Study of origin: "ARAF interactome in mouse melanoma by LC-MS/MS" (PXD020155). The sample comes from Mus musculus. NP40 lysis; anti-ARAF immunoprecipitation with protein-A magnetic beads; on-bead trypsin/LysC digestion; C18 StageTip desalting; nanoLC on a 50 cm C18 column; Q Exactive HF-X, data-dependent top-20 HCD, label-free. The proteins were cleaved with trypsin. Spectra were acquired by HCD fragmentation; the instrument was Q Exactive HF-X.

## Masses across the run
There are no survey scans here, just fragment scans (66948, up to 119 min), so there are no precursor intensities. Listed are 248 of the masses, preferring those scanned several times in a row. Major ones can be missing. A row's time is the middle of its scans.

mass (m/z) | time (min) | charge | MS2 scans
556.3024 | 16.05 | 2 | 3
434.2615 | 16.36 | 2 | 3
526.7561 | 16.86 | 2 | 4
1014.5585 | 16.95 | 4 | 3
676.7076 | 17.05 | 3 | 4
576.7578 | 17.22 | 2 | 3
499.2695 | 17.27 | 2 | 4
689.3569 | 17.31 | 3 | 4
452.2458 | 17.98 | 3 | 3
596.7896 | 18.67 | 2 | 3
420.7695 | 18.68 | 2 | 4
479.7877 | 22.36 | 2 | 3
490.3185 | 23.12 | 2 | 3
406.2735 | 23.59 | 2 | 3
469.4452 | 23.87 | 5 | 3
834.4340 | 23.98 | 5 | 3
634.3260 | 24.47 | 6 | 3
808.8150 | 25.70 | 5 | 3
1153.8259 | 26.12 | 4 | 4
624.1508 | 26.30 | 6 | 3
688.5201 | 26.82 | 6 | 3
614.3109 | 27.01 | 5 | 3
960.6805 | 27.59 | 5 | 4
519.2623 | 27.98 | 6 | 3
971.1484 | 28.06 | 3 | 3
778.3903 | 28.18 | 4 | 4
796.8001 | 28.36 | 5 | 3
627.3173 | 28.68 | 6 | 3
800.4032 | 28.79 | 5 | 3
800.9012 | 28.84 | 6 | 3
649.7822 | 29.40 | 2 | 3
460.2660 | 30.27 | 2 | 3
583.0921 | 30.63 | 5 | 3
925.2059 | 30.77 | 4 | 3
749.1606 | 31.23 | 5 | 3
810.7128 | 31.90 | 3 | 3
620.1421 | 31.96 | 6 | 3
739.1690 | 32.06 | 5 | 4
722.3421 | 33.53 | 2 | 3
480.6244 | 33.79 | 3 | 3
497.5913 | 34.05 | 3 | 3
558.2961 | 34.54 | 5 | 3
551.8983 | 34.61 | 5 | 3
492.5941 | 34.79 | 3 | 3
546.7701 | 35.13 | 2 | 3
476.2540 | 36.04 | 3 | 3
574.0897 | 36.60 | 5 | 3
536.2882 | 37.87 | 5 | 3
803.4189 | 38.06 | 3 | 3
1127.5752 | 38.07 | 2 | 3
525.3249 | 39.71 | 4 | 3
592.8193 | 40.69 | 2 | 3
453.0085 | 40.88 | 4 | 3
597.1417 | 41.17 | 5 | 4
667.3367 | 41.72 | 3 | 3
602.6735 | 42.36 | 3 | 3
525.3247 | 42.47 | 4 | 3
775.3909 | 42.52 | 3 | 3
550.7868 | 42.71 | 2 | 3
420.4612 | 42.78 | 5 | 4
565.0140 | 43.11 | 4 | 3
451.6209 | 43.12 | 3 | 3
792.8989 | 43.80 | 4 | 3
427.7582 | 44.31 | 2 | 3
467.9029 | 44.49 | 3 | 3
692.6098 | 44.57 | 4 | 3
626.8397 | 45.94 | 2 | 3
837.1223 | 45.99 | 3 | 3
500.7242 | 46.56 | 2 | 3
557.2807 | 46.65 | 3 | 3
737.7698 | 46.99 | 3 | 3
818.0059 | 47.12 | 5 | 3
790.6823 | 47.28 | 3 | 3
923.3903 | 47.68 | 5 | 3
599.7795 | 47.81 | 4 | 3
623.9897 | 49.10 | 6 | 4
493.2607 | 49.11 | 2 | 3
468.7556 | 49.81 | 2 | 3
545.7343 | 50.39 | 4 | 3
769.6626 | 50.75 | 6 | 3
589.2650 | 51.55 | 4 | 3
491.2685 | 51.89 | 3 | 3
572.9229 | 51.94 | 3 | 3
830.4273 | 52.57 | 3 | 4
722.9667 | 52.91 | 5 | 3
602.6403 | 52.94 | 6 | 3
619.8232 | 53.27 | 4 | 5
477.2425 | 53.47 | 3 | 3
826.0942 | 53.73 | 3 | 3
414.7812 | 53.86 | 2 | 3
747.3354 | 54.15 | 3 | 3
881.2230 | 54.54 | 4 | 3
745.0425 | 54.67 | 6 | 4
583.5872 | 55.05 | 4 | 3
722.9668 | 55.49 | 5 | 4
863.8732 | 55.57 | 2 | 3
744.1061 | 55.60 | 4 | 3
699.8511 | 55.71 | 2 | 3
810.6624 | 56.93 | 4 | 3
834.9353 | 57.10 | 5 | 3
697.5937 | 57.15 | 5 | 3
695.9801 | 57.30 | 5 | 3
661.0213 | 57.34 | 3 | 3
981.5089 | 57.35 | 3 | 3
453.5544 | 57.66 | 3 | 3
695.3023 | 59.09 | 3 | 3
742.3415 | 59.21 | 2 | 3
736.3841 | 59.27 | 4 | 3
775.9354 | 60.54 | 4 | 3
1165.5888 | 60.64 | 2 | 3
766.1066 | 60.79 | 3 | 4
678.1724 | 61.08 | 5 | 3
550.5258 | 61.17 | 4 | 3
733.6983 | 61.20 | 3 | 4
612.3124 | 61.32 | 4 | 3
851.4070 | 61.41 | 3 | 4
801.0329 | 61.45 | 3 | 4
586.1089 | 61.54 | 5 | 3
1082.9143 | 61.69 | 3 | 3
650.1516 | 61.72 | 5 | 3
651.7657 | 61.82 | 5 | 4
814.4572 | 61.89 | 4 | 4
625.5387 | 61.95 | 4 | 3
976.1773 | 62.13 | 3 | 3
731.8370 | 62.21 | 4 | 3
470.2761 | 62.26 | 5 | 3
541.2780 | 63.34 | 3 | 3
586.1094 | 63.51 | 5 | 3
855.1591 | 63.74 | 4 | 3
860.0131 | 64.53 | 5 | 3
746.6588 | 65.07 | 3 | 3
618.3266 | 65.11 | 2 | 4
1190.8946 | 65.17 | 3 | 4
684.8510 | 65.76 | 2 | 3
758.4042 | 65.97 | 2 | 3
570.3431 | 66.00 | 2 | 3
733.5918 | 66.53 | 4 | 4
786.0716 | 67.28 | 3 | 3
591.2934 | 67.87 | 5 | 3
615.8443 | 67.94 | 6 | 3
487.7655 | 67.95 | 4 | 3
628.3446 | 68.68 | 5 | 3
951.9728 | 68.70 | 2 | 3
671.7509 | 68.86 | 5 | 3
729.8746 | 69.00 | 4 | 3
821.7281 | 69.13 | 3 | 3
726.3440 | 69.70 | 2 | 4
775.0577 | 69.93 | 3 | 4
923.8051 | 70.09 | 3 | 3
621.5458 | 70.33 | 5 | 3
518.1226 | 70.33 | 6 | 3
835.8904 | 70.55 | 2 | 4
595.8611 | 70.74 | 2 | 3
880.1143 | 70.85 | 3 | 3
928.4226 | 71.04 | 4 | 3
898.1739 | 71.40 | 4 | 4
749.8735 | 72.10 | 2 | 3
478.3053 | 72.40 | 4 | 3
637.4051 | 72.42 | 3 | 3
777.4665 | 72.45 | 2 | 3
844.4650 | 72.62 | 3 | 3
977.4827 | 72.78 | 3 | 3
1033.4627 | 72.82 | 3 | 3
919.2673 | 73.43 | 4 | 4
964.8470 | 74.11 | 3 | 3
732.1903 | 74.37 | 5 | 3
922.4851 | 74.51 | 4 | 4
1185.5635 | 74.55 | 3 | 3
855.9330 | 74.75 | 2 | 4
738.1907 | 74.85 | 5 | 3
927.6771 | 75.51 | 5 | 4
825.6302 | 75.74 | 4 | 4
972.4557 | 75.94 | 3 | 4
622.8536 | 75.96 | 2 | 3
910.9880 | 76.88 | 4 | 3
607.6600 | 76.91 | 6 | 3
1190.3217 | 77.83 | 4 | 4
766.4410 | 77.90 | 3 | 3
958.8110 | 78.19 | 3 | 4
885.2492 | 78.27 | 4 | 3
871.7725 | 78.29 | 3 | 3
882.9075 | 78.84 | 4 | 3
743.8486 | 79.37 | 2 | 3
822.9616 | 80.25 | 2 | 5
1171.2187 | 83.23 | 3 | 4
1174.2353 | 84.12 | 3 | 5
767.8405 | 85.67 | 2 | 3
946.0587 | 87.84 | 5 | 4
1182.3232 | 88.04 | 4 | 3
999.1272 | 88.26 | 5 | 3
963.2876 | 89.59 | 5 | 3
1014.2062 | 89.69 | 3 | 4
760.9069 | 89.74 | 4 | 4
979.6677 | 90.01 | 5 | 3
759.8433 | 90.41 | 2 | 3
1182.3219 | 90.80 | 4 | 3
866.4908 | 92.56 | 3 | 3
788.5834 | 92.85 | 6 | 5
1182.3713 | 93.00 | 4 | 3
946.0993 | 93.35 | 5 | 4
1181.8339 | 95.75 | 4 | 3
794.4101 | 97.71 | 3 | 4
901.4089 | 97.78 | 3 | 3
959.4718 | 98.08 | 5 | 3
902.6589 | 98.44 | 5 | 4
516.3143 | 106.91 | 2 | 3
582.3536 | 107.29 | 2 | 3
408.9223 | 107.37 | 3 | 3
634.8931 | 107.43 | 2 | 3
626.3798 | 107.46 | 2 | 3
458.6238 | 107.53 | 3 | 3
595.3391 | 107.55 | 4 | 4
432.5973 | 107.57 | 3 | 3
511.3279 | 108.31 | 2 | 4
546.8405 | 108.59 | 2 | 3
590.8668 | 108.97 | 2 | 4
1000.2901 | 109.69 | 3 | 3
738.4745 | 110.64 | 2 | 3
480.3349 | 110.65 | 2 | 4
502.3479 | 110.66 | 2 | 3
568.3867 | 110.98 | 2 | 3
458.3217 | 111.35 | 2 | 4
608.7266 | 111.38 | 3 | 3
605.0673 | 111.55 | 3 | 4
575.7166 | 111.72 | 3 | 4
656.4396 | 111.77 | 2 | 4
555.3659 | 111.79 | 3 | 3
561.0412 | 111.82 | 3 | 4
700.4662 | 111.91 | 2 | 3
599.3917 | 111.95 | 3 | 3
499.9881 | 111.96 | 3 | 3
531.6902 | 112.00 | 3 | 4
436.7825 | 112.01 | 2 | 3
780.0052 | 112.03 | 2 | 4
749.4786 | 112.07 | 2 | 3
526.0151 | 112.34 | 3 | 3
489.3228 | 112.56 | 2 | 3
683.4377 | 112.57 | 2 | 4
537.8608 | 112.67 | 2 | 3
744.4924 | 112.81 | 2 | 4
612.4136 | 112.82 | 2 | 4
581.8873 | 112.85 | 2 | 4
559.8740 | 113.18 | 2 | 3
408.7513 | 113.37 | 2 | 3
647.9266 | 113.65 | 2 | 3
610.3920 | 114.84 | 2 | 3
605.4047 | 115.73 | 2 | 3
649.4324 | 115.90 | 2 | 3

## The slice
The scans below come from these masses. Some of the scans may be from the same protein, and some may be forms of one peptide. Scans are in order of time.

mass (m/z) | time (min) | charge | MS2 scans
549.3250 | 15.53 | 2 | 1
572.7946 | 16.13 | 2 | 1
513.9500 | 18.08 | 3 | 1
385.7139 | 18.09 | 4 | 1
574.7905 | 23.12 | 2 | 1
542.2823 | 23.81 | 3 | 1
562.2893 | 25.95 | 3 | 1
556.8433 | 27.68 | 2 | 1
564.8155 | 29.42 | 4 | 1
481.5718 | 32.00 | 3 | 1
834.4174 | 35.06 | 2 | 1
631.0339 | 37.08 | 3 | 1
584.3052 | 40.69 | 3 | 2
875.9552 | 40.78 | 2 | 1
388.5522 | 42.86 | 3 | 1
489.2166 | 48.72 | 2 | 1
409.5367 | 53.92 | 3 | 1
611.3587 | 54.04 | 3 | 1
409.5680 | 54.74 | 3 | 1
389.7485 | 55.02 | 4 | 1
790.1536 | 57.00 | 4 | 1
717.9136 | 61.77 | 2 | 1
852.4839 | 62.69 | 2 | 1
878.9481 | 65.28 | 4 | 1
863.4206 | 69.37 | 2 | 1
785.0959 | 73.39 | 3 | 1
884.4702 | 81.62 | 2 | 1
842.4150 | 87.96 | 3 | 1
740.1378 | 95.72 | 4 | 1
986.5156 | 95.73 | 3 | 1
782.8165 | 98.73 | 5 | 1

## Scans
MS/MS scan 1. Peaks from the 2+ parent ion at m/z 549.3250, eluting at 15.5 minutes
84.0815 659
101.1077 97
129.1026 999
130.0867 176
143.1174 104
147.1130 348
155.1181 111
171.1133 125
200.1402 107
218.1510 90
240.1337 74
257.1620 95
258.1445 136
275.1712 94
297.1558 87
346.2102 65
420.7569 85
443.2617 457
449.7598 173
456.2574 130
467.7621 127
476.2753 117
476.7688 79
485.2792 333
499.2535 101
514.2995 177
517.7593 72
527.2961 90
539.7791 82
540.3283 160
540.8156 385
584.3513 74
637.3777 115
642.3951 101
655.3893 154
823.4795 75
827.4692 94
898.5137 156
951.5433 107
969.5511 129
Peptide candidates:
1. KAAGQKAPAQK [0.99]
Assignments: y1-H2O (129.10) | K-NH3 immonium (84.08) | y4 (443.26) | precursor-NH3(2+) (540.82) | y1 (147.11) | y10(2+) (485.28) | y5 (514.30) | y1-NH3 (130.09) | y9(2+) (449.76) | y9 (898.51) | b7 (655.39) | y2-NH3 (258.14) | b5 (456.26) | y10 (969.55) | b10-NH3(2+) (467.76) | b10(2+) (476.28) | b7-H2O (637.38) | b10 (951.54) | b2 (200.14) | y6 (642.40) | a1 (101.11) | y2-H2O (257.16) | y8 (827.47) | y2 (275.17) | internal PAQ (297.16) | y10-NH3(2+) (476.77) | b9 (823.48) | b6 (584.35) | internal APA (240.13) | y3 (346.21)

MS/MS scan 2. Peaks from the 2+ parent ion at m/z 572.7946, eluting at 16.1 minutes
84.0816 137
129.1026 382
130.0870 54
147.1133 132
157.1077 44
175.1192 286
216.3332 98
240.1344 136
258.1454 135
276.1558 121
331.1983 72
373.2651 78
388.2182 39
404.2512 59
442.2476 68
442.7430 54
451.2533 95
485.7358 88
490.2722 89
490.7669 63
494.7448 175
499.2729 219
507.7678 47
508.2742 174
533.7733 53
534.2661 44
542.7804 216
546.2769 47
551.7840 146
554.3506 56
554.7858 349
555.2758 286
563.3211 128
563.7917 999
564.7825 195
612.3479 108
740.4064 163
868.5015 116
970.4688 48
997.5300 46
Peptide candidates:
1. AGDRGDRLER [0.60]
2. none of these [0.40]
Assignments: precursor-H2O(2+) (563.79) | y1 (175.12) | y7(2+) (451.25) | b9(2+) (485.74) | y7-H2O(2+) (442.25) | y7-NH3(2+) (442.74) | b9 (970.47) | y1-H2O (157.11)

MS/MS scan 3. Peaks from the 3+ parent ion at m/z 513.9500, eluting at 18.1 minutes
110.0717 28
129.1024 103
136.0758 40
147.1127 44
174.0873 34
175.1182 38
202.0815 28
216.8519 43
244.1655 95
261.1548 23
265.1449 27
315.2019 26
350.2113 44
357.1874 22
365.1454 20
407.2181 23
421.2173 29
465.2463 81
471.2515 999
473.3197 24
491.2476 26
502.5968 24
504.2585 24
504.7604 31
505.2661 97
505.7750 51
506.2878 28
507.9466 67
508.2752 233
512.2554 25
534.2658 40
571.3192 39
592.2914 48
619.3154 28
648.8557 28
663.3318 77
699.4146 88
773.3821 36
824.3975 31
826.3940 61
Peptide candidates:
1. SRERPSQPEGLRK [0.99]
Assignments: precursor-NH3(3+) (508.28) | y1-H2O (129.10) | y6 (699.41) | precursor-H2O(3+) (507.95) | y1 (147.11) | y6(2+) (350.21) | b9(2+) (534.27) | b7-NH3 (824.40) | b7(2+) (421.22) | y9(2+) (506.29) | y11(2+) (648.86) | b11(2+) (619.32) | b4(2+) (265.14) | b4-NH3 (512.26) | y4 (473.32) | b6(2+) (357.19)

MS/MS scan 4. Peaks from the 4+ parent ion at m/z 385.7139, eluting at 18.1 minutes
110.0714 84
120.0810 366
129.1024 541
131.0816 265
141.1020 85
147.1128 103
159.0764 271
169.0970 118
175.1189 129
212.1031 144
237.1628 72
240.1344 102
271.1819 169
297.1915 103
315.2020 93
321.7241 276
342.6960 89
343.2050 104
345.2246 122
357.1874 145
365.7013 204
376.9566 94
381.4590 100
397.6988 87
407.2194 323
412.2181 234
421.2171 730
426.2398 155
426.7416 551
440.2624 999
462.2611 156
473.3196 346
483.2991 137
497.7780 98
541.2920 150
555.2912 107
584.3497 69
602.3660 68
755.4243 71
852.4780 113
Same neutral mass as scan 3, in a different charge state and at about the same time. Recurring here: scan 3's b6(2+), b7(2+), y1 and y4.
Peptide candidates:
1. SRERPSQPEGLRK [0.90]
Assignments: b7(2+) (421.22) | y1-H2O (129.10) | y4 (473.32) | b6(2+) (357.19) | y1 (147.11) | precursor-NH3(4+) (381.46) | y4(2+) (237.16) | y5-H2O (584.35) | y5 (602.37)

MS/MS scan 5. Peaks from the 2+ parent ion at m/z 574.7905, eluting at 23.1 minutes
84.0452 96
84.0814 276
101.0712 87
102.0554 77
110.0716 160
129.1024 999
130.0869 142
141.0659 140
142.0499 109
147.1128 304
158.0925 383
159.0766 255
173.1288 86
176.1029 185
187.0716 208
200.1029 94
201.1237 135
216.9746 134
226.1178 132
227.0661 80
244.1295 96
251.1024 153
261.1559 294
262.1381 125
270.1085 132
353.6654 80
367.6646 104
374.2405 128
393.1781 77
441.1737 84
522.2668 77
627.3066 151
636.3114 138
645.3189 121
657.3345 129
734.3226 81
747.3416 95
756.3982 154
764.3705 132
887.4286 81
Peptide candidates:
1. RNSEVAVMDK [0.90]
Assignments: y1-H2O (129.10) | y1 (147.11) | K-NH3 immonium (84.08) | b7 (756.40) | y1-NH3 (130.09) | b6 (657.33) | y2 (262.14) | y6-NH3 (645.32) | E-H2O immonium (84.05) | y2-H2O (244.13) | b8 (887.43) | E immonium (102.06) | y3 (393.18)

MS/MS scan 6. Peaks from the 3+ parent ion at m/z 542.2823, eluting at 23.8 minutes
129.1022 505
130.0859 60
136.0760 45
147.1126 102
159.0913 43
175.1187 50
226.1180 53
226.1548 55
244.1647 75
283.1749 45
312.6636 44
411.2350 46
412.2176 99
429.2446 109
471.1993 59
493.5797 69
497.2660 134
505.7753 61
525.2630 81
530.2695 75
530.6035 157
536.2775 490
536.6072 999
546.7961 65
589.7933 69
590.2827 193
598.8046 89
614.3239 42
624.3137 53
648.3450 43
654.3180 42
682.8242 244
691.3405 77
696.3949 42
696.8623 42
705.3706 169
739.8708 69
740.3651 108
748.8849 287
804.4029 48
Peptide candidates:
1. QSNWVPRRGDQGPK [0.99]
Assignments: precursor-NH3(3+) (536.61) | y1-H2O (129.10) | precursor-H2O(3+) (536.28) | y13(2+) (748.88) | b12-NH3(2+) (682.82) | b10-NH3(2+) (590.28) | y12(2+) (705.37) | y9-NH3(2+) (497.27) | y4 (429.24) | y7-NH3 (740.37) | y1 (147.11) | y4-NH3 (412.22) | b10(2+) (598.80) | b12(2+) (691.34) | y2 (244.16) | b10-H2O(2+) (589.79) | b13(2+) (739.87) | y10-NH3(2+) (546.80) | y9(2+) (505.78) | y1-NH3 (130.09) | y2-H2O (226.15) | y4-H2O (411.24) | y3-H2O (283.17) | W immonium (159.09) | y11(2+) (648.35) | b11-NH3(2+) (654.32) | y12-NH3(2+) (696.86)

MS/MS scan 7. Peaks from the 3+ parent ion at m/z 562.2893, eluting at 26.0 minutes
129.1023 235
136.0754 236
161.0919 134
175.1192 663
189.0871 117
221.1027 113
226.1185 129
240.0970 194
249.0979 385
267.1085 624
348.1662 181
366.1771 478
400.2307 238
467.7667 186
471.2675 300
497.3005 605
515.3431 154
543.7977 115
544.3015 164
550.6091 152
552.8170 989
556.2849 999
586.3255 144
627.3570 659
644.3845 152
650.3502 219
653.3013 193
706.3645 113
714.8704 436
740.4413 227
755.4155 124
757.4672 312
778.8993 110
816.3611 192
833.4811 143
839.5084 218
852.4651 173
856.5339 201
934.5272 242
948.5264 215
Peptide candidates:
1. QQEQRYPQGVAPQR [0.99]
Assignments: precursor-H2O(3+) (556.28) | y1 (175.12) | y6 (627.36) | y12(2+) (714.87) | y4 (471.27) | y3 (400.23) | Y immonium (136.08) | y11(2+) (650.35) | b2-NH3 (240.10) | b5-NH3 (653.30) | b6-NH3 (816.36) | y8 (852.47) | y10(2+) (586.33) | internal PQ (226.12) | y7 (755.42) | y12-NH3(2+) (706.36) | y13(2+) (778.90)

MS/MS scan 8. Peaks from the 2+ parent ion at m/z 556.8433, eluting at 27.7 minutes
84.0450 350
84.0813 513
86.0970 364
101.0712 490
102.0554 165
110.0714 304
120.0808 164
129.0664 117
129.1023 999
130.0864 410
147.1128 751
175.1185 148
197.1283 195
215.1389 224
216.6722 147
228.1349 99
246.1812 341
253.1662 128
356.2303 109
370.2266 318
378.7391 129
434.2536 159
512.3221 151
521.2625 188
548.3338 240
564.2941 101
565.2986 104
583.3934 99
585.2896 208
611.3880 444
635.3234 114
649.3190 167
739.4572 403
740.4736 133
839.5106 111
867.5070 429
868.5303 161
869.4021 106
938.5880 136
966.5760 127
Peptide candidates:
1. IREIVQQVK [0.99]
Assignments: y1-H2O (129.10) | y1 (147.11) | K-NH3 immonium (84.08) | Q immonium (101.07) | b5 (611.39) | b7 (867.51) | y1-NH3 (130.09) | L/I immonium (86.10) | E-H2O immonium (84.05) | y2 (246.18) | b6(2+) (370.23) | precursor-NH3(2+) (548.33) | E immonium (102.06) | b7(2+) (434.25) | b4 (512.32) | b2-NH3 (253.17) | b8 (966.58) | a7 (839.51) | y3-H2O (356.23) | internal VQ (228.13) | a5 (583.39)

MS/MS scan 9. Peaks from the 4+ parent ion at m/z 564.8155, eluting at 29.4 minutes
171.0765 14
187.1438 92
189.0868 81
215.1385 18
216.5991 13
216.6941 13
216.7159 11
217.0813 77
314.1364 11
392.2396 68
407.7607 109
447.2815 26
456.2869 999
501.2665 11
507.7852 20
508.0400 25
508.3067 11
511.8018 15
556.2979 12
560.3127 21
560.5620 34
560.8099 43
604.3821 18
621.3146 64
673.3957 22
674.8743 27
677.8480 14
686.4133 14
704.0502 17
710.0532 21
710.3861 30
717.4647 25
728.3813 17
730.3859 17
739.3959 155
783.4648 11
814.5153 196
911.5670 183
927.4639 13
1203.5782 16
Peptide candidates: unassigned

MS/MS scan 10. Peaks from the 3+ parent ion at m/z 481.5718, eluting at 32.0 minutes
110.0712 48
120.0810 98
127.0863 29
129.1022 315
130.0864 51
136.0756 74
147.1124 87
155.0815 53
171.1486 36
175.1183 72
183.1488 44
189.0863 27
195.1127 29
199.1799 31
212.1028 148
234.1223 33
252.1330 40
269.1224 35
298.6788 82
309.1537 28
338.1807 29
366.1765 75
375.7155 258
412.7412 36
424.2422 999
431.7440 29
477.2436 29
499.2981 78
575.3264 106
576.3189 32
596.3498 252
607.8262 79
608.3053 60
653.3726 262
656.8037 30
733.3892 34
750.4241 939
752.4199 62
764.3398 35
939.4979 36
Peptide candidates:
1. INFDSNSAYRQK [0.90]
Assignments: y1-H2O (129.10) | F immonium (120.08) | y1 (147.11) | Y immonium (136.08) | y6 (752.42) | y1-NH3 (130.09) | y11-NH3(2+) (656.80) | y8(2+) (477.24)
Probably co-isolated: GGPPGPPINR [z=2] - y1 (175.12) | b3 (212.10) | b4 (309.15) | b5 (366.18) | y4 (499.30) | y5 (596.35) | y6 (653.37) | y7 (750.42)

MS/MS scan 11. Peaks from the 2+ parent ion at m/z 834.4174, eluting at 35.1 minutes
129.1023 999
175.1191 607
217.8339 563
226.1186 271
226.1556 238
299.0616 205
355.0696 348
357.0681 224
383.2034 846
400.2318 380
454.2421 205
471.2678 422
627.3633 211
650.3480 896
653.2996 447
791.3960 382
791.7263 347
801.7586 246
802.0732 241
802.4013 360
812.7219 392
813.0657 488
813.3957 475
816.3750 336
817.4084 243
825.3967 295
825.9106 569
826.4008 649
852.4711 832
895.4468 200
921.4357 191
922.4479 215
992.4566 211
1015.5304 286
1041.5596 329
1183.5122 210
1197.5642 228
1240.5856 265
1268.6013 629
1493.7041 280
Compared with scan 7, the neutral mass is about 17.03 Da lighter. Shared peaks include that scan's y1, y3, y4, y6, y8 and y11(2+).
Peptide candidates:
1. (-17.03)-QQEQRYPQGVAPQR [0.99]
Assignments: y11(2+) (650.35) | y3-NH3 (383.20) | y8 (852.47) | b11 (1268.60) | y1 (175.12) | precursor-NH3(2+) (825.91) | b5 (653.30) | y4 (471.27) | y3 (400.23) | b6 (816.38) | y9 (1015.53) | b13 (1493.70) | internal PQ (226.12) | b10 (1197.56) | y6 (627.36) | y4-NH3 (454.24)

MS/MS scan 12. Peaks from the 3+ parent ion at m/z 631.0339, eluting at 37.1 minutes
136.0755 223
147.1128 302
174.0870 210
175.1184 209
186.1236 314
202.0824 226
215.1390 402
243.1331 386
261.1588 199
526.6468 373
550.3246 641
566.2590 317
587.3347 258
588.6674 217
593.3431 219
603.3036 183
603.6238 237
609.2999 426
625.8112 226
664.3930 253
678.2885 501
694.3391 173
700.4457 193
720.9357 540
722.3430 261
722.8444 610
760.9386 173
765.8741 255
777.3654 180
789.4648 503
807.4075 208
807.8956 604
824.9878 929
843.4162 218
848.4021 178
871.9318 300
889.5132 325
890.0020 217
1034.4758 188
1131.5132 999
Peptide candidates:
1. LEAHIRVPSSTAGRVIGK [0.90]
Assignments: y16(2+) (824.99) | y16(3+) (550.32) | y14(2+) (720.94) | y15(2+) (789.46) | a2 (215.14) | b2 (243.13) | y15(3+) (526.65) | y17(2+) (889.51) | y2-H2O (186.12) | y1 (147.11) | y13(2+) (664.39) | y17(3+) (593.34) | y7 (700.45)

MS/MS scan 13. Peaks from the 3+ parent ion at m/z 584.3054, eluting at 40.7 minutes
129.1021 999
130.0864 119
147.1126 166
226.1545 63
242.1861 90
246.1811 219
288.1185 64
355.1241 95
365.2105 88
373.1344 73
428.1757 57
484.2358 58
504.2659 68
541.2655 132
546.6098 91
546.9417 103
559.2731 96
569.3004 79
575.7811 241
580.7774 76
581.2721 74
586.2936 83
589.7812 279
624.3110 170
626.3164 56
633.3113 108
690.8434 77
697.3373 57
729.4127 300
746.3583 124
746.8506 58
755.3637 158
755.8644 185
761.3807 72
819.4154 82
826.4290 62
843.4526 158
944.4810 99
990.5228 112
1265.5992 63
Peptide candidates:
1. LKEENFFNPKEEVK [0.99]
Assignments: y1-H2O (129.10) | y6 (729.41) | y2 (246.18) | y12(2+)+i (755.86) | y1 (147.11) | y12(2+) (755.36) | y7 (843.45) | y12-H2O(2+) (746.36) | y1-NH3 (130.09) | y8 (990.52) | y13(3+)+i (546.94) | internal EEN-H2O (355.12) | y13(3+) (546.61) | b2 (242.19) | y6(2+) (365.21) | y13(2+) (819.42) | y9(2+) (569.30) | y11(2+) (690.84) | internal EEN (373.13) | b6 (761.38) | y4 (504.27) | y7-NH3 (826.43) | internal PKEE (484.24) | y12-NH3(2+) (746.85) | y10(2+) (626.32)

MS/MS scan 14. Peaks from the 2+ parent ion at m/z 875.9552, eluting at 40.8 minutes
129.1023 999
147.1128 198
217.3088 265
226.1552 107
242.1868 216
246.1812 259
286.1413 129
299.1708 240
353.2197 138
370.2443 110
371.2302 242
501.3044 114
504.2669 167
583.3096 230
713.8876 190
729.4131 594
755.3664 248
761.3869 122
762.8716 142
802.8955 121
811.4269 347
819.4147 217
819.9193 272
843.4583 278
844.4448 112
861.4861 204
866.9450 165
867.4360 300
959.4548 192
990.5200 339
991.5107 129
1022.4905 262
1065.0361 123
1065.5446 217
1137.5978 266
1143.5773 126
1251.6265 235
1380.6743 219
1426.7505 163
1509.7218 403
Same neutral mass as scan 13, at another charge and at about the same time. Shared peaks include scan 13's y1, y2, y4, y6, y7, y8, y12(2+) and y13(2+).
Peptide candidates:
1. LKEENFFNPKEEVK [0.99]
Assignments: y1-H2O (129.10) | y6 (729.41) | y12 (1509.72) | y8 (990.52) | precursor-NH3(2+) (867.44) | y7 (843.46) | y13(2+)+i (819.92) | y9 (1137.60) | b8 (1022.49) | y2 (246.18) | y12(2+) (755.37) | b3 (371.23) | y10 (1251.63) | internal PKEEV (583.31) | y11 (1380.67) | y13(2+) (819.41) | b2 (242.19) | y1 (147.11) | y4 (504.27) | precursor-H2O(2+) (866.95) | b3-H2O (353.22) | b6 (761.39) | b13(2+) (802.90) | internal PK (226.16)

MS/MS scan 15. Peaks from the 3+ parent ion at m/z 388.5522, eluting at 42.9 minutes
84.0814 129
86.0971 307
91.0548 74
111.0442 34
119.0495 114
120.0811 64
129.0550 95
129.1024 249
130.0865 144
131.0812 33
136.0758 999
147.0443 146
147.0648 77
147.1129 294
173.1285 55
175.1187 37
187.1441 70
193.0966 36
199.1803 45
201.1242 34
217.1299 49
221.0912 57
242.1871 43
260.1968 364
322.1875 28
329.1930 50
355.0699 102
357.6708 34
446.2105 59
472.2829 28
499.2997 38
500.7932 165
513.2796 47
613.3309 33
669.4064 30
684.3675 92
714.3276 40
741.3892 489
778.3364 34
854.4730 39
Peptide candidates:
1. YGAIRDIDLK [0.90]
Assignments: Y immonium (136.08) | y2 (260.20) | L/I immonium (86.10) | y1 (147.11) | y1-H2O (129.10) | y9(2+) (500.79) | y1-NH3 (130.09) | K-NH3 immonium (84.08) | b2 (221.09) | y2-H2O (242.19) | a2 (193.10) | y8(2+) (472.28)

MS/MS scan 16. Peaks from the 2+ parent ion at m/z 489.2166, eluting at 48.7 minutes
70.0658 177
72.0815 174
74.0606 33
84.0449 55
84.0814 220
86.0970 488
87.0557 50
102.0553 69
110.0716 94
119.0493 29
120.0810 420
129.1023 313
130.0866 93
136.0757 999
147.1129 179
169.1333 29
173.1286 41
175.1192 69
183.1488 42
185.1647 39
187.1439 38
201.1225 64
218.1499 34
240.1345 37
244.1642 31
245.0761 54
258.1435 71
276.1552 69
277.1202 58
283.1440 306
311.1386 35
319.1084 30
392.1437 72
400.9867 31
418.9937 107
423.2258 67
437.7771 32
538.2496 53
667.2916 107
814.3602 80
Peptide candidates:
1. YFEDFEK [0.99]
Assignments: Y immonium (136.08) | F immonium (120.08) | y1-H2O (129.10) | a2 (283.14) | K-NH3 immonium (84.08) | y1 (147.11) | y5 (667.29) | y1-NH3 (130.09) | y6 (814.36) | internal FED (392.14) | y2-H2O (258.14) | y2 (276.16) | E immonium (102.06) | y3 (423.23) | internal FE (277.12) | E-H2O immonium (84.04) | internal ED (245.08) | y4 (538.25) | b2 (311.14)

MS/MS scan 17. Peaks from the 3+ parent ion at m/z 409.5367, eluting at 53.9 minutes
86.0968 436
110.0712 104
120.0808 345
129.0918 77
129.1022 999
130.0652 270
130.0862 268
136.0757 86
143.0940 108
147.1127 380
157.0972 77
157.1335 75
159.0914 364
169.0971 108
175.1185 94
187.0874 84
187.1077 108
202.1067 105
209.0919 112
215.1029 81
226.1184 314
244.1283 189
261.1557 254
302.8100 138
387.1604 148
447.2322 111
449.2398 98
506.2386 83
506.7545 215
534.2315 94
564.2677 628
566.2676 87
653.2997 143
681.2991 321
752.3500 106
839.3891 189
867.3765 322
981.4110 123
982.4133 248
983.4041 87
Peptide candidates:
1. VDDRFFWNK [0.99]
Assignments: y1-H2O (129.10) | y8(2+) (564.27) | y1 (147.11) | W immonium (159.09) | F immonium (120.08) | y1-NH3 (130.09) | y2 (261.16) | y7(2+) (506.75) | y2-NH3 (244.13) | internal DDR (387.16) | y3 (447.23) | a2 (187.11) | y6(2+) (449.24) | internal DDRF (534.23) | b2 (215.10)

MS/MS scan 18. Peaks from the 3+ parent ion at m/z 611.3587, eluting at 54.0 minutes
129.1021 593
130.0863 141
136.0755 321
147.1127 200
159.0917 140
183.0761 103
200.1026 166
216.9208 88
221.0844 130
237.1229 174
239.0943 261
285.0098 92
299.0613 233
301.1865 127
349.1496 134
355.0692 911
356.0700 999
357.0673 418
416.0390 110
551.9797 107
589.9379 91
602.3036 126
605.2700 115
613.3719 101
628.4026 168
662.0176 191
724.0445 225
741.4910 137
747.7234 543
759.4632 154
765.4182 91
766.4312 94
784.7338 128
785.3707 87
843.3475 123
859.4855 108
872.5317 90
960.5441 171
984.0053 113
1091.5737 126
Peptide candidates:
1. KIISSVIMTEDIKLNK [0.90]
Assignments: y1-H2O (129.10) | y1 (147.11) | y8 (960.54) | b6 (628.40) | y1-NH3 (130.09) | b7 (741.49) | y9 (1091.57) | y7 (859.49) | b8 (872.53)

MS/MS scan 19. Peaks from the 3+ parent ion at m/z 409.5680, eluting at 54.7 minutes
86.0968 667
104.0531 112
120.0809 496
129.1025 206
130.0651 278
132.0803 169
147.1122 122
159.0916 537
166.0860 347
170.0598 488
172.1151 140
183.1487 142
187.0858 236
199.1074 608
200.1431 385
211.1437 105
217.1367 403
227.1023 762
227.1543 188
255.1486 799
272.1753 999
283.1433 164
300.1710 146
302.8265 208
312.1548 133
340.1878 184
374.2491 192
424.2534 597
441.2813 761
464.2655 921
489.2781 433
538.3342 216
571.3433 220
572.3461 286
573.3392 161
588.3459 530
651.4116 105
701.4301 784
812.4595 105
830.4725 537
Peptide candidates:
1. WLPELVDRAK [0.99]
Assignments: a2 (272.18) | y8(2+) (464.27) | y6 (701.43) | internal PE (227.10) | L/I immonium (86.10) | internal PE-CO (199.11) | W immonium (159.09) | y7 (830.47) | y5 (588.35) | y4 (489.28) | y1-H2O (129.10) | y3 (374.25) | internal LPE (340.19) | b2 (300.17) | internal LP-CO (183.15) | y1 (147.11) | y7-H2O (812.46) | internal LP (211.14)

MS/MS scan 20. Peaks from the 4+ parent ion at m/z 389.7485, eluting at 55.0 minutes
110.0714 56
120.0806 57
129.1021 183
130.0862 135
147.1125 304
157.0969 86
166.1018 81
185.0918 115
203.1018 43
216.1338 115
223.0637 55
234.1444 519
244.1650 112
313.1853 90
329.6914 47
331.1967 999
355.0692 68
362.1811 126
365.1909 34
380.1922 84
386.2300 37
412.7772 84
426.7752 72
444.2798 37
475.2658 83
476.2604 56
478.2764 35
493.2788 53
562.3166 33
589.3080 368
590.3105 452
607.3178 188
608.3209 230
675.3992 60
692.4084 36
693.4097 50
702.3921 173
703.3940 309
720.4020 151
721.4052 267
Peptide candidates: none found
A peptide near this m/z would explain some peaks: ELHINLIPSK [z=3] - y1 (147.11) | y2 (234.14) | y3 (331.20) | b3 (380.19) | y4 (444.28) | b4 (493.28) | b5 (607.32) | b6 (720.40)

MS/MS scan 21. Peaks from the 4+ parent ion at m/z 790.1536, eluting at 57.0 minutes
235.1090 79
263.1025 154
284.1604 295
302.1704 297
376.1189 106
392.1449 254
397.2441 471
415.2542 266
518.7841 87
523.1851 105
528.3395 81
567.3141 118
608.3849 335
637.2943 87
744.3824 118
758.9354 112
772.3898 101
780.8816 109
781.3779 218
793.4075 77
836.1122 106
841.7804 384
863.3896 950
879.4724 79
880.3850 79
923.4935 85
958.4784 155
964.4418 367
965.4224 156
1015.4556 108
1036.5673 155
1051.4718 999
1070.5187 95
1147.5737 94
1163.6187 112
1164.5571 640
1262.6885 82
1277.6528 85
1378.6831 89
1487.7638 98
Peptide candidates:
1. NGNVANYVETEQLIHVHHHTLSFIQTR [0.60]
2. none of these [0.40]
Assignments: y19(2+) (1163.62) | b20(2+) (1147.57) | y23-NH3(2+) (1378.68)

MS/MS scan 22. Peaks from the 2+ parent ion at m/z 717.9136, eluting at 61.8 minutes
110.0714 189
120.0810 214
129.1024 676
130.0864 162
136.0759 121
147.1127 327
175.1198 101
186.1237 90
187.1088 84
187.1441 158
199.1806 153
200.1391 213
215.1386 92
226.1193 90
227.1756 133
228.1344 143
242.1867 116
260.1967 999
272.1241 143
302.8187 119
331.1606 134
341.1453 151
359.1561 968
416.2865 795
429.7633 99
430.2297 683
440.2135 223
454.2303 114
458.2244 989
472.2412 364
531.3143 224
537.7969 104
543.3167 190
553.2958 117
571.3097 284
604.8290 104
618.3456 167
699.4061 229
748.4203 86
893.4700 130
Peptide candidates:
1. LLTTIGKDLDFAK [0.90]
Assignments: y1-H2O (129.10) | y1 (147.11) | F immonium (120.08) | y2-H2O (200.14) | y1-NH3 (130.09) | a2 (199.18) | b2 (227.18) | y8 (893.47) | y11(2+) (604.83)

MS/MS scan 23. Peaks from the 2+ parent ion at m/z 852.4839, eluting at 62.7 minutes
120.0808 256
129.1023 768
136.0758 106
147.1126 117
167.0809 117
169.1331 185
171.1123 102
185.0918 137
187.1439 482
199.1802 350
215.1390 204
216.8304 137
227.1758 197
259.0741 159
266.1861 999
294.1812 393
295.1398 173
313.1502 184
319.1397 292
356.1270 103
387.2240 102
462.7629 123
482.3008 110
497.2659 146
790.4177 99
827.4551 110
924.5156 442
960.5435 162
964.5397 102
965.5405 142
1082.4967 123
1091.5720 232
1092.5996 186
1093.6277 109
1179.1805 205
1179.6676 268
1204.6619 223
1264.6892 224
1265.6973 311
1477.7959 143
Relative to scan 18, the neutral mass is about 128.10 Da lighter. The peaks in common include that scan's y1, y8 and y9.
Peptide candidates:
1. IISSVIMTEDIKLNK [0.90]
Assignments: y1-H2O (129.10) | a2 (199.18) | y9 (1091.57) | y10 (1204.66) | b2 (227.18) | y8 (960.54) | y13 (1477.80) | y1 (147.11) | b5-H2O (482.30)

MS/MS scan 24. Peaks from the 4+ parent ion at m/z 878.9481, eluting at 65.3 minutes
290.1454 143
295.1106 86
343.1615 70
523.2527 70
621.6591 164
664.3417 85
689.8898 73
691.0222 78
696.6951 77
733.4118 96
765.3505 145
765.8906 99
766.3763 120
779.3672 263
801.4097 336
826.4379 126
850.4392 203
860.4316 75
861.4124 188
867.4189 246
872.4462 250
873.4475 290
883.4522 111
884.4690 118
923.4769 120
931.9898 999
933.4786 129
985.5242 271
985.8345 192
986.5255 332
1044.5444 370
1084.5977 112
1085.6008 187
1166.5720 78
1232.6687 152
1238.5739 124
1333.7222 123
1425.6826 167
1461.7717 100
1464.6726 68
Peptide candidates:
1. TASTPTPPQTGGSLEPQPNGESPQVAVIIRPDDR [0.60]
2. none of these [0.40]
Assignments: y17(2+) (931.99) | y19(2+) (1044.54) | b15 (1425.68) | y17(3+) (621.66) | y2 (290.15) | y15(2+) (826.44) | y17-NH3(2+) (923.48) | y16(2+) (883.45) | y13(2+) (733.41) | y18(3+) (664.34) | y19(3+) (696.70) | y12(2+) (689.89) | b4-H2O (343.16)

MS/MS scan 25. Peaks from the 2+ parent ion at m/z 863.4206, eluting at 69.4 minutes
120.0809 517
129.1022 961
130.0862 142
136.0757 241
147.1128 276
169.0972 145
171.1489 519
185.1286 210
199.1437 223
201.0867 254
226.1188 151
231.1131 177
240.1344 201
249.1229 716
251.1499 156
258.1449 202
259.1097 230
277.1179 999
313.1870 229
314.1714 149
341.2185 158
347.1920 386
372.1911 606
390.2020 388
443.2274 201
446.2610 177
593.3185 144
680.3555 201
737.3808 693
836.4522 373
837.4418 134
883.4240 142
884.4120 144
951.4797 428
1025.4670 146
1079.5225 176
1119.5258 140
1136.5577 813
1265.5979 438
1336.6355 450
Peptide candidates:
1. EFLAEGQDVGSFVAEK [0.99]
Assignments: b2 (277.12) | y1-H2O (129.10) | y11 (1136.56) | a2 (249.12) | y7 (737.38) | b3-H2O (372.19) | F immonium (120.08) | y13 (1336.64) | y12 (1265.60) | y9 (951.48) | b3 (390.20) | y3 (347.19) | y8 (836.45) | y1 (147.11) | internal AE (201.09) | b2-H2O (259.11) | internal LA (185.13) | y2-H2O (258.14) | b4-H2O (443.23) | y6 (680.36) | y4 (446.26) | internal LAE (314.17) | y1-NH3 (130.09) | y11-NH3 (1119.53)

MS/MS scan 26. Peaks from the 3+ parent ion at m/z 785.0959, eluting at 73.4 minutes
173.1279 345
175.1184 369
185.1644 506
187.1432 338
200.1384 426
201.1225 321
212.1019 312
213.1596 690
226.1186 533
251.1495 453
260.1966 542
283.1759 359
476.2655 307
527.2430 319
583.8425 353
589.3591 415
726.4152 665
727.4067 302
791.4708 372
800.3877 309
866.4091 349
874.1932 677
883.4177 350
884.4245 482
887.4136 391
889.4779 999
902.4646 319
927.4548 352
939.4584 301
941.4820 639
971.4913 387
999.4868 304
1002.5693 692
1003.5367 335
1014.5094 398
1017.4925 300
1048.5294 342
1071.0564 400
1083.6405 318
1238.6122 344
Peptide candidates:
1. LVISHLQSGSESLLYHLSELK [0.99]
Assignments: y7 (889.48) | y8 (1002.57) | b2 (213.16) | y6 (726.42) | y2 (260.20) | a2 (185.16) | y5 (589.36) | y19(2+) (1071.06) | y18(2+) (1014.51) | b7 (791.47) | y16(2+) (902.46) | y4 (476.27)

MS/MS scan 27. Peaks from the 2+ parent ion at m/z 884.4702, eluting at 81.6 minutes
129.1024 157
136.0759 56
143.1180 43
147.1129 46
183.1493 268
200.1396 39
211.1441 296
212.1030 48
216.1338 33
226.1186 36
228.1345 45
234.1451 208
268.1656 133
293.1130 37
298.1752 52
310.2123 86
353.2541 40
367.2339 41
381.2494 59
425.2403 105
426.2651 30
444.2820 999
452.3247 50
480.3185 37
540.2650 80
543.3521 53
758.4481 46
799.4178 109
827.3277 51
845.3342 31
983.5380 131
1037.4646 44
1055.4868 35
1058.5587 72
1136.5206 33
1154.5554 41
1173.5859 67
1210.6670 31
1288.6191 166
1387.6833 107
Peptide candidates:
1. GLPLVDDGGWNTVPISK [0.99]
Assignments: y4 (444.28) | internal LP (211.14) | internal LP-CO (183.15) | y2 (234.15) | y12 (1288.62) | y1-H2O (129.10) | b3 (268.17) | y9-H2O (983.54) | y15(2+) (799.42) | y13 (1387.68) | internal PLVD (425.24) | internal PLV (310.21) | internal PLVDD (540.27) | y10 (1058.56) | y11 (1173.59) | b4 (381.25) | y5 (543.35) | internal TVP (298.18) | a5 (452.32) | y7 (758.45) | y1 (147.11) | a2 (143.12) | a4 (353.25) | b5 (480.32) | y2-H2O (216.13)

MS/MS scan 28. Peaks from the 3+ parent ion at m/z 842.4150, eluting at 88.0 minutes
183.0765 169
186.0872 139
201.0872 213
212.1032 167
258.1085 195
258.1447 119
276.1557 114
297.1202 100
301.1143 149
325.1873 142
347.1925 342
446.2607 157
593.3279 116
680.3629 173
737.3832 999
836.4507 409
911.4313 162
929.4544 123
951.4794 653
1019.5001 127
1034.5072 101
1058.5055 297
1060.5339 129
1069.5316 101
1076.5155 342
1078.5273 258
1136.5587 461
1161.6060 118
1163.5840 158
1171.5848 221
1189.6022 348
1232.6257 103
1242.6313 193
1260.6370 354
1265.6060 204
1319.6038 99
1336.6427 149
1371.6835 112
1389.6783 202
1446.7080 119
Against scan 25, the neutral mass is about 799.40 Da heavier. Shared peaks include scan 25's y4, y6, y7, y8, y9, y11, y12 and y13. Moved by the same mass: that scan's b2 to 1076.52 (b9 here), b3 to 1189.60 (b10 here).
Peptide candidates:
1. EAGLSWREFLAEGQDVGSFVAEK [0.99]
Assignments: y7 (737.38) | y9 (951.48) | y11 (1136.56) | y8 (836.45) | b11 (1260.64) | b10 (1189.60) | y3 (347.19) | b9 (1076.52) | b9-H2O (1058.51) | b10-H2O (1171.58) | b2 (201.09) | y12 (1265.61) | b12 (1389.68) | b3 (258.11) | b11-H2O (1242.63) | y6 (680.36) | b2-H2O (183.08) | b8-H2O (911.43) | y4 (446.26) | y13 (1336.64) | internal GQD (301.11) | internal GQ (186.09) | b8 (929.45) | b13 (1446.71) | y2-H2O (258.14) | a10 (1161.61) | y5 (593.33) | y2 (276.16) | y18(2+) (1034.51) | y13-NH3 (1319.60)

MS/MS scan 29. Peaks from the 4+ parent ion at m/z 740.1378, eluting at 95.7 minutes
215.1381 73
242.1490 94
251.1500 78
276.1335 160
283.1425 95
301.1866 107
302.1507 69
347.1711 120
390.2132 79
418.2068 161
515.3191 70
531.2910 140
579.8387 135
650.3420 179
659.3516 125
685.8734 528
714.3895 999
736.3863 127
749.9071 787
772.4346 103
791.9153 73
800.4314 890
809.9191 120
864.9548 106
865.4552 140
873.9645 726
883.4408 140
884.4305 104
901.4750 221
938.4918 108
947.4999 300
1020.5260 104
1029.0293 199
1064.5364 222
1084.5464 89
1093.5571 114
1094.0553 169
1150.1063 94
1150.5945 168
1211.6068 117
Peptide candidates:
1. AGFAALQLEYFFTAGPDEVRAWTIRK [0.99]
Assignments: y12(2+) (714.39) | y14(2+) (800.43) | y13(2+) (749.91) | y15(2+) (873.96) | y11(2+) (685.87) | y16(2+) (947.50) | b10 (1064.54) | b9 (901.48) | y17(2+) (1029.03) | y18(2+)+i (1094.06) | b5 (418.21) | b3 (276.13) | b6 (531.29) | y15-NH3(2+) (865.46) | y9(2+) (579.84) | b7 (659.35) | b4 (347.17) | b11 (1211.61) | y18(2+) (1093.56) | y16-H2O(2+) (938.49) | y15-H2O(2+) (864.95) | y17-NH3(2+) (1020.53) | b8 (772.43) | internal LQ (242.15) | y18-H2O(2+) (1084.55) | a5 (390.21) | internal TI (215.14) | y14-NH3(2+) (791.92) | y8(2+) (515.32)

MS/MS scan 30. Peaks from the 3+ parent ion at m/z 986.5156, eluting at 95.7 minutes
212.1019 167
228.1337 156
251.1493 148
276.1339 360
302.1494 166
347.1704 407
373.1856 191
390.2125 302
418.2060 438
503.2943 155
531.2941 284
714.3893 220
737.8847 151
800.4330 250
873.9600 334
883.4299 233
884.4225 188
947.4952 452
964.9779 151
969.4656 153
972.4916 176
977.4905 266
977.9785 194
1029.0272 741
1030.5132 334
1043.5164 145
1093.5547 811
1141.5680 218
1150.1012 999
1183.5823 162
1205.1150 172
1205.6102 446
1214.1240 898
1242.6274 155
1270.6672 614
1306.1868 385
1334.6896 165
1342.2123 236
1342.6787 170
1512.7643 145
The same neutral mass as scan 29, in a different charge state and at about the same time. The peaks in common include scan 29's b5, b6, y12(2+), y14(2+), y15(2+), y16(2+), y17(2+) and y18(2+).
Peptide candidates:
1. AGFAALQLEYFFTAGPDEVRAWTIRK [0.90]
Assignments: y19(2+) (1150.10) | y20(2+) (1214.12) | y18(2+) (1093.55) | y17(2+) (1029.03) | y21(2+) (1270.67) | y16(2+) (947.50) | y20-NH3(2+) (1205.61) | b5 (418.21) | b4 (347.17) | y22(2+) (1306.19) | b3 (276.13) | y15(2+) (873.96) | a5 (390.21) | b6 (531.29) | y14(2+) (800.43) | y12(2+) (714.39) | y20-H2O(2+) (1205.12) | a6 (503.29) | b14-H2O (1512.76)

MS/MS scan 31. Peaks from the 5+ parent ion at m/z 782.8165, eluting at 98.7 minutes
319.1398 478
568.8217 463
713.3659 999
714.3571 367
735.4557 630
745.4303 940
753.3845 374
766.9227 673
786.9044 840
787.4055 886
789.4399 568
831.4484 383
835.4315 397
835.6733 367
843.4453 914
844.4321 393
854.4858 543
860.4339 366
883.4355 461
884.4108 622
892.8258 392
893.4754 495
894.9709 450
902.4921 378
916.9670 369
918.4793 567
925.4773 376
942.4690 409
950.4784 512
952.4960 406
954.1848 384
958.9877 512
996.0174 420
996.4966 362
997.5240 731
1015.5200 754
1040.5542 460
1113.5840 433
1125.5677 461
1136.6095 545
Peptide candidates:
1. RYDREFLLGFQFIFASMQKPEGLPHITDVVLDK [0.90]
Assignments: b11(2+) (713.37) | b13(2+) (843.45) | b12(2+)+i (787.41) | b12(2+) (786.90) | y14(2+) (766.92) | y7 (789.44) | y10(2+) (568.82) | b18(2+) (1125.57) | b16(2+) (996.02) | b15(2+) (952.50) | b23(3+) (925.48) | b14(2+) (916.97)

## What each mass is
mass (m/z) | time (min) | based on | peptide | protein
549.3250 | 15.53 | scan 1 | KAAGQKAPAQK | Rpl14
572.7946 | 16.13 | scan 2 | AGDRGDRLER (uncertain) | Eif4g1, if the peptide is right
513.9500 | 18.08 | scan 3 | SRERPSQPEGLRK | Eif4g1
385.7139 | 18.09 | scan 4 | SRERPSQPEGLRK | Eif4g1
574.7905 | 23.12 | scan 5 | RNSEVAVMDK | Tp53bp2
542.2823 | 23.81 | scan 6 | QSNWVPRRGDQGPK | Eif4g1
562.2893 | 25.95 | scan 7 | QQEQRYPQGVAPQR | Igf2bp2
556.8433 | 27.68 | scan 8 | IREIVQQVK | Igf2bp2
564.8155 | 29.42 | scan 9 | no label | -
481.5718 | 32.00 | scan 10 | INFDSNSAYRQK | Sucla2
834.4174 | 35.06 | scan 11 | (-17.03)-QQEQRYPQGVAPQR | Igf2bp2
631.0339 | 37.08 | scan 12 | LEAHIRVPSSTAGRVIGK | Igf2bp2
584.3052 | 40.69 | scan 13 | LKEENFFNPKEEVK | Igf2bp2
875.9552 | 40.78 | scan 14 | LKEENFFNPKEEVK | Igf2bp2
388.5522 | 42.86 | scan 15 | YGAIRDIDLK | Srsf1
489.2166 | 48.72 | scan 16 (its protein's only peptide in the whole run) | YFEDFEK | Polb (rests on one peptide)
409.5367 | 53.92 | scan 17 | VDDRFFWNK | Inpp5f
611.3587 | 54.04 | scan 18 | KIISSVIMTEDIKLNK | Eif4g1
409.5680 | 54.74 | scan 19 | WLPELVDRAK | Aldh6a1
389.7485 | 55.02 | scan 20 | no label | -
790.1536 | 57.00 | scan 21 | NGNVANYVETEQLIHVHHHTLSFIQTR (uncertain) | Inpp5f, if the peptide is right
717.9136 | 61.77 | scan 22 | LLTTIGKDLDFAK | Eif4g1
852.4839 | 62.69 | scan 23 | IISSVIMTEDIKLNK | Eif4g1
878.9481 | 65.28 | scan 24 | TASTPTPPQTGGSLEPQPNGESPQVAVIIRPDDR (uncertain) | Eif4g1, if the peptide is right
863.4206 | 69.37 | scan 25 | EFLAEGQDVGSFVAEK | Eif4g1
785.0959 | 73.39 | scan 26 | LVISHLQSGSESLLYHLSELK | Anapc4
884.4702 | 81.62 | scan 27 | GLPLVDDGGWNTVPISK | Eif4g1
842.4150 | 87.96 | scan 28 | EAGLSWREFLAEGQDVGSFVAEK | Eif4g1
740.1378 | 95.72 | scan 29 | AGFAALQLEYFFTAGPDEVRAWTIRK | Ola1
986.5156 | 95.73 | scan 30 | AGFAALQLEYFFTAGPDEVRAWTIRK | Ola1
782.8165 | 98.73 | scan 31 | RYDREFLLGFQFIFASMQKPEGLPHITDVVLDK | Eif4g1

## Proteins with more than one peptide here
- Scans 3, 4, 6, 18, 22, 23, 25, 27, 28 and 31: 9 peptides of Eukaryotic translation initiation factor 4 gamma 1 (Eif4g1, Q6NZJ6). These scans cover residues 615-647, 718-733, 942-954, 991-1004, 1047-1063, 1196-1208 and 1398-1420 of its 1600 residues. Scans 2 and 24 may belong here too.
- Scans 7, 8, 11, 12, 13 and 14: 4 peptides of Insulin-like growth factor 2 mRNA-binding protein 2 (Igf2bp2, Q5SF07). These scans cover residues 489-520 and 568-590 of its 592 residues.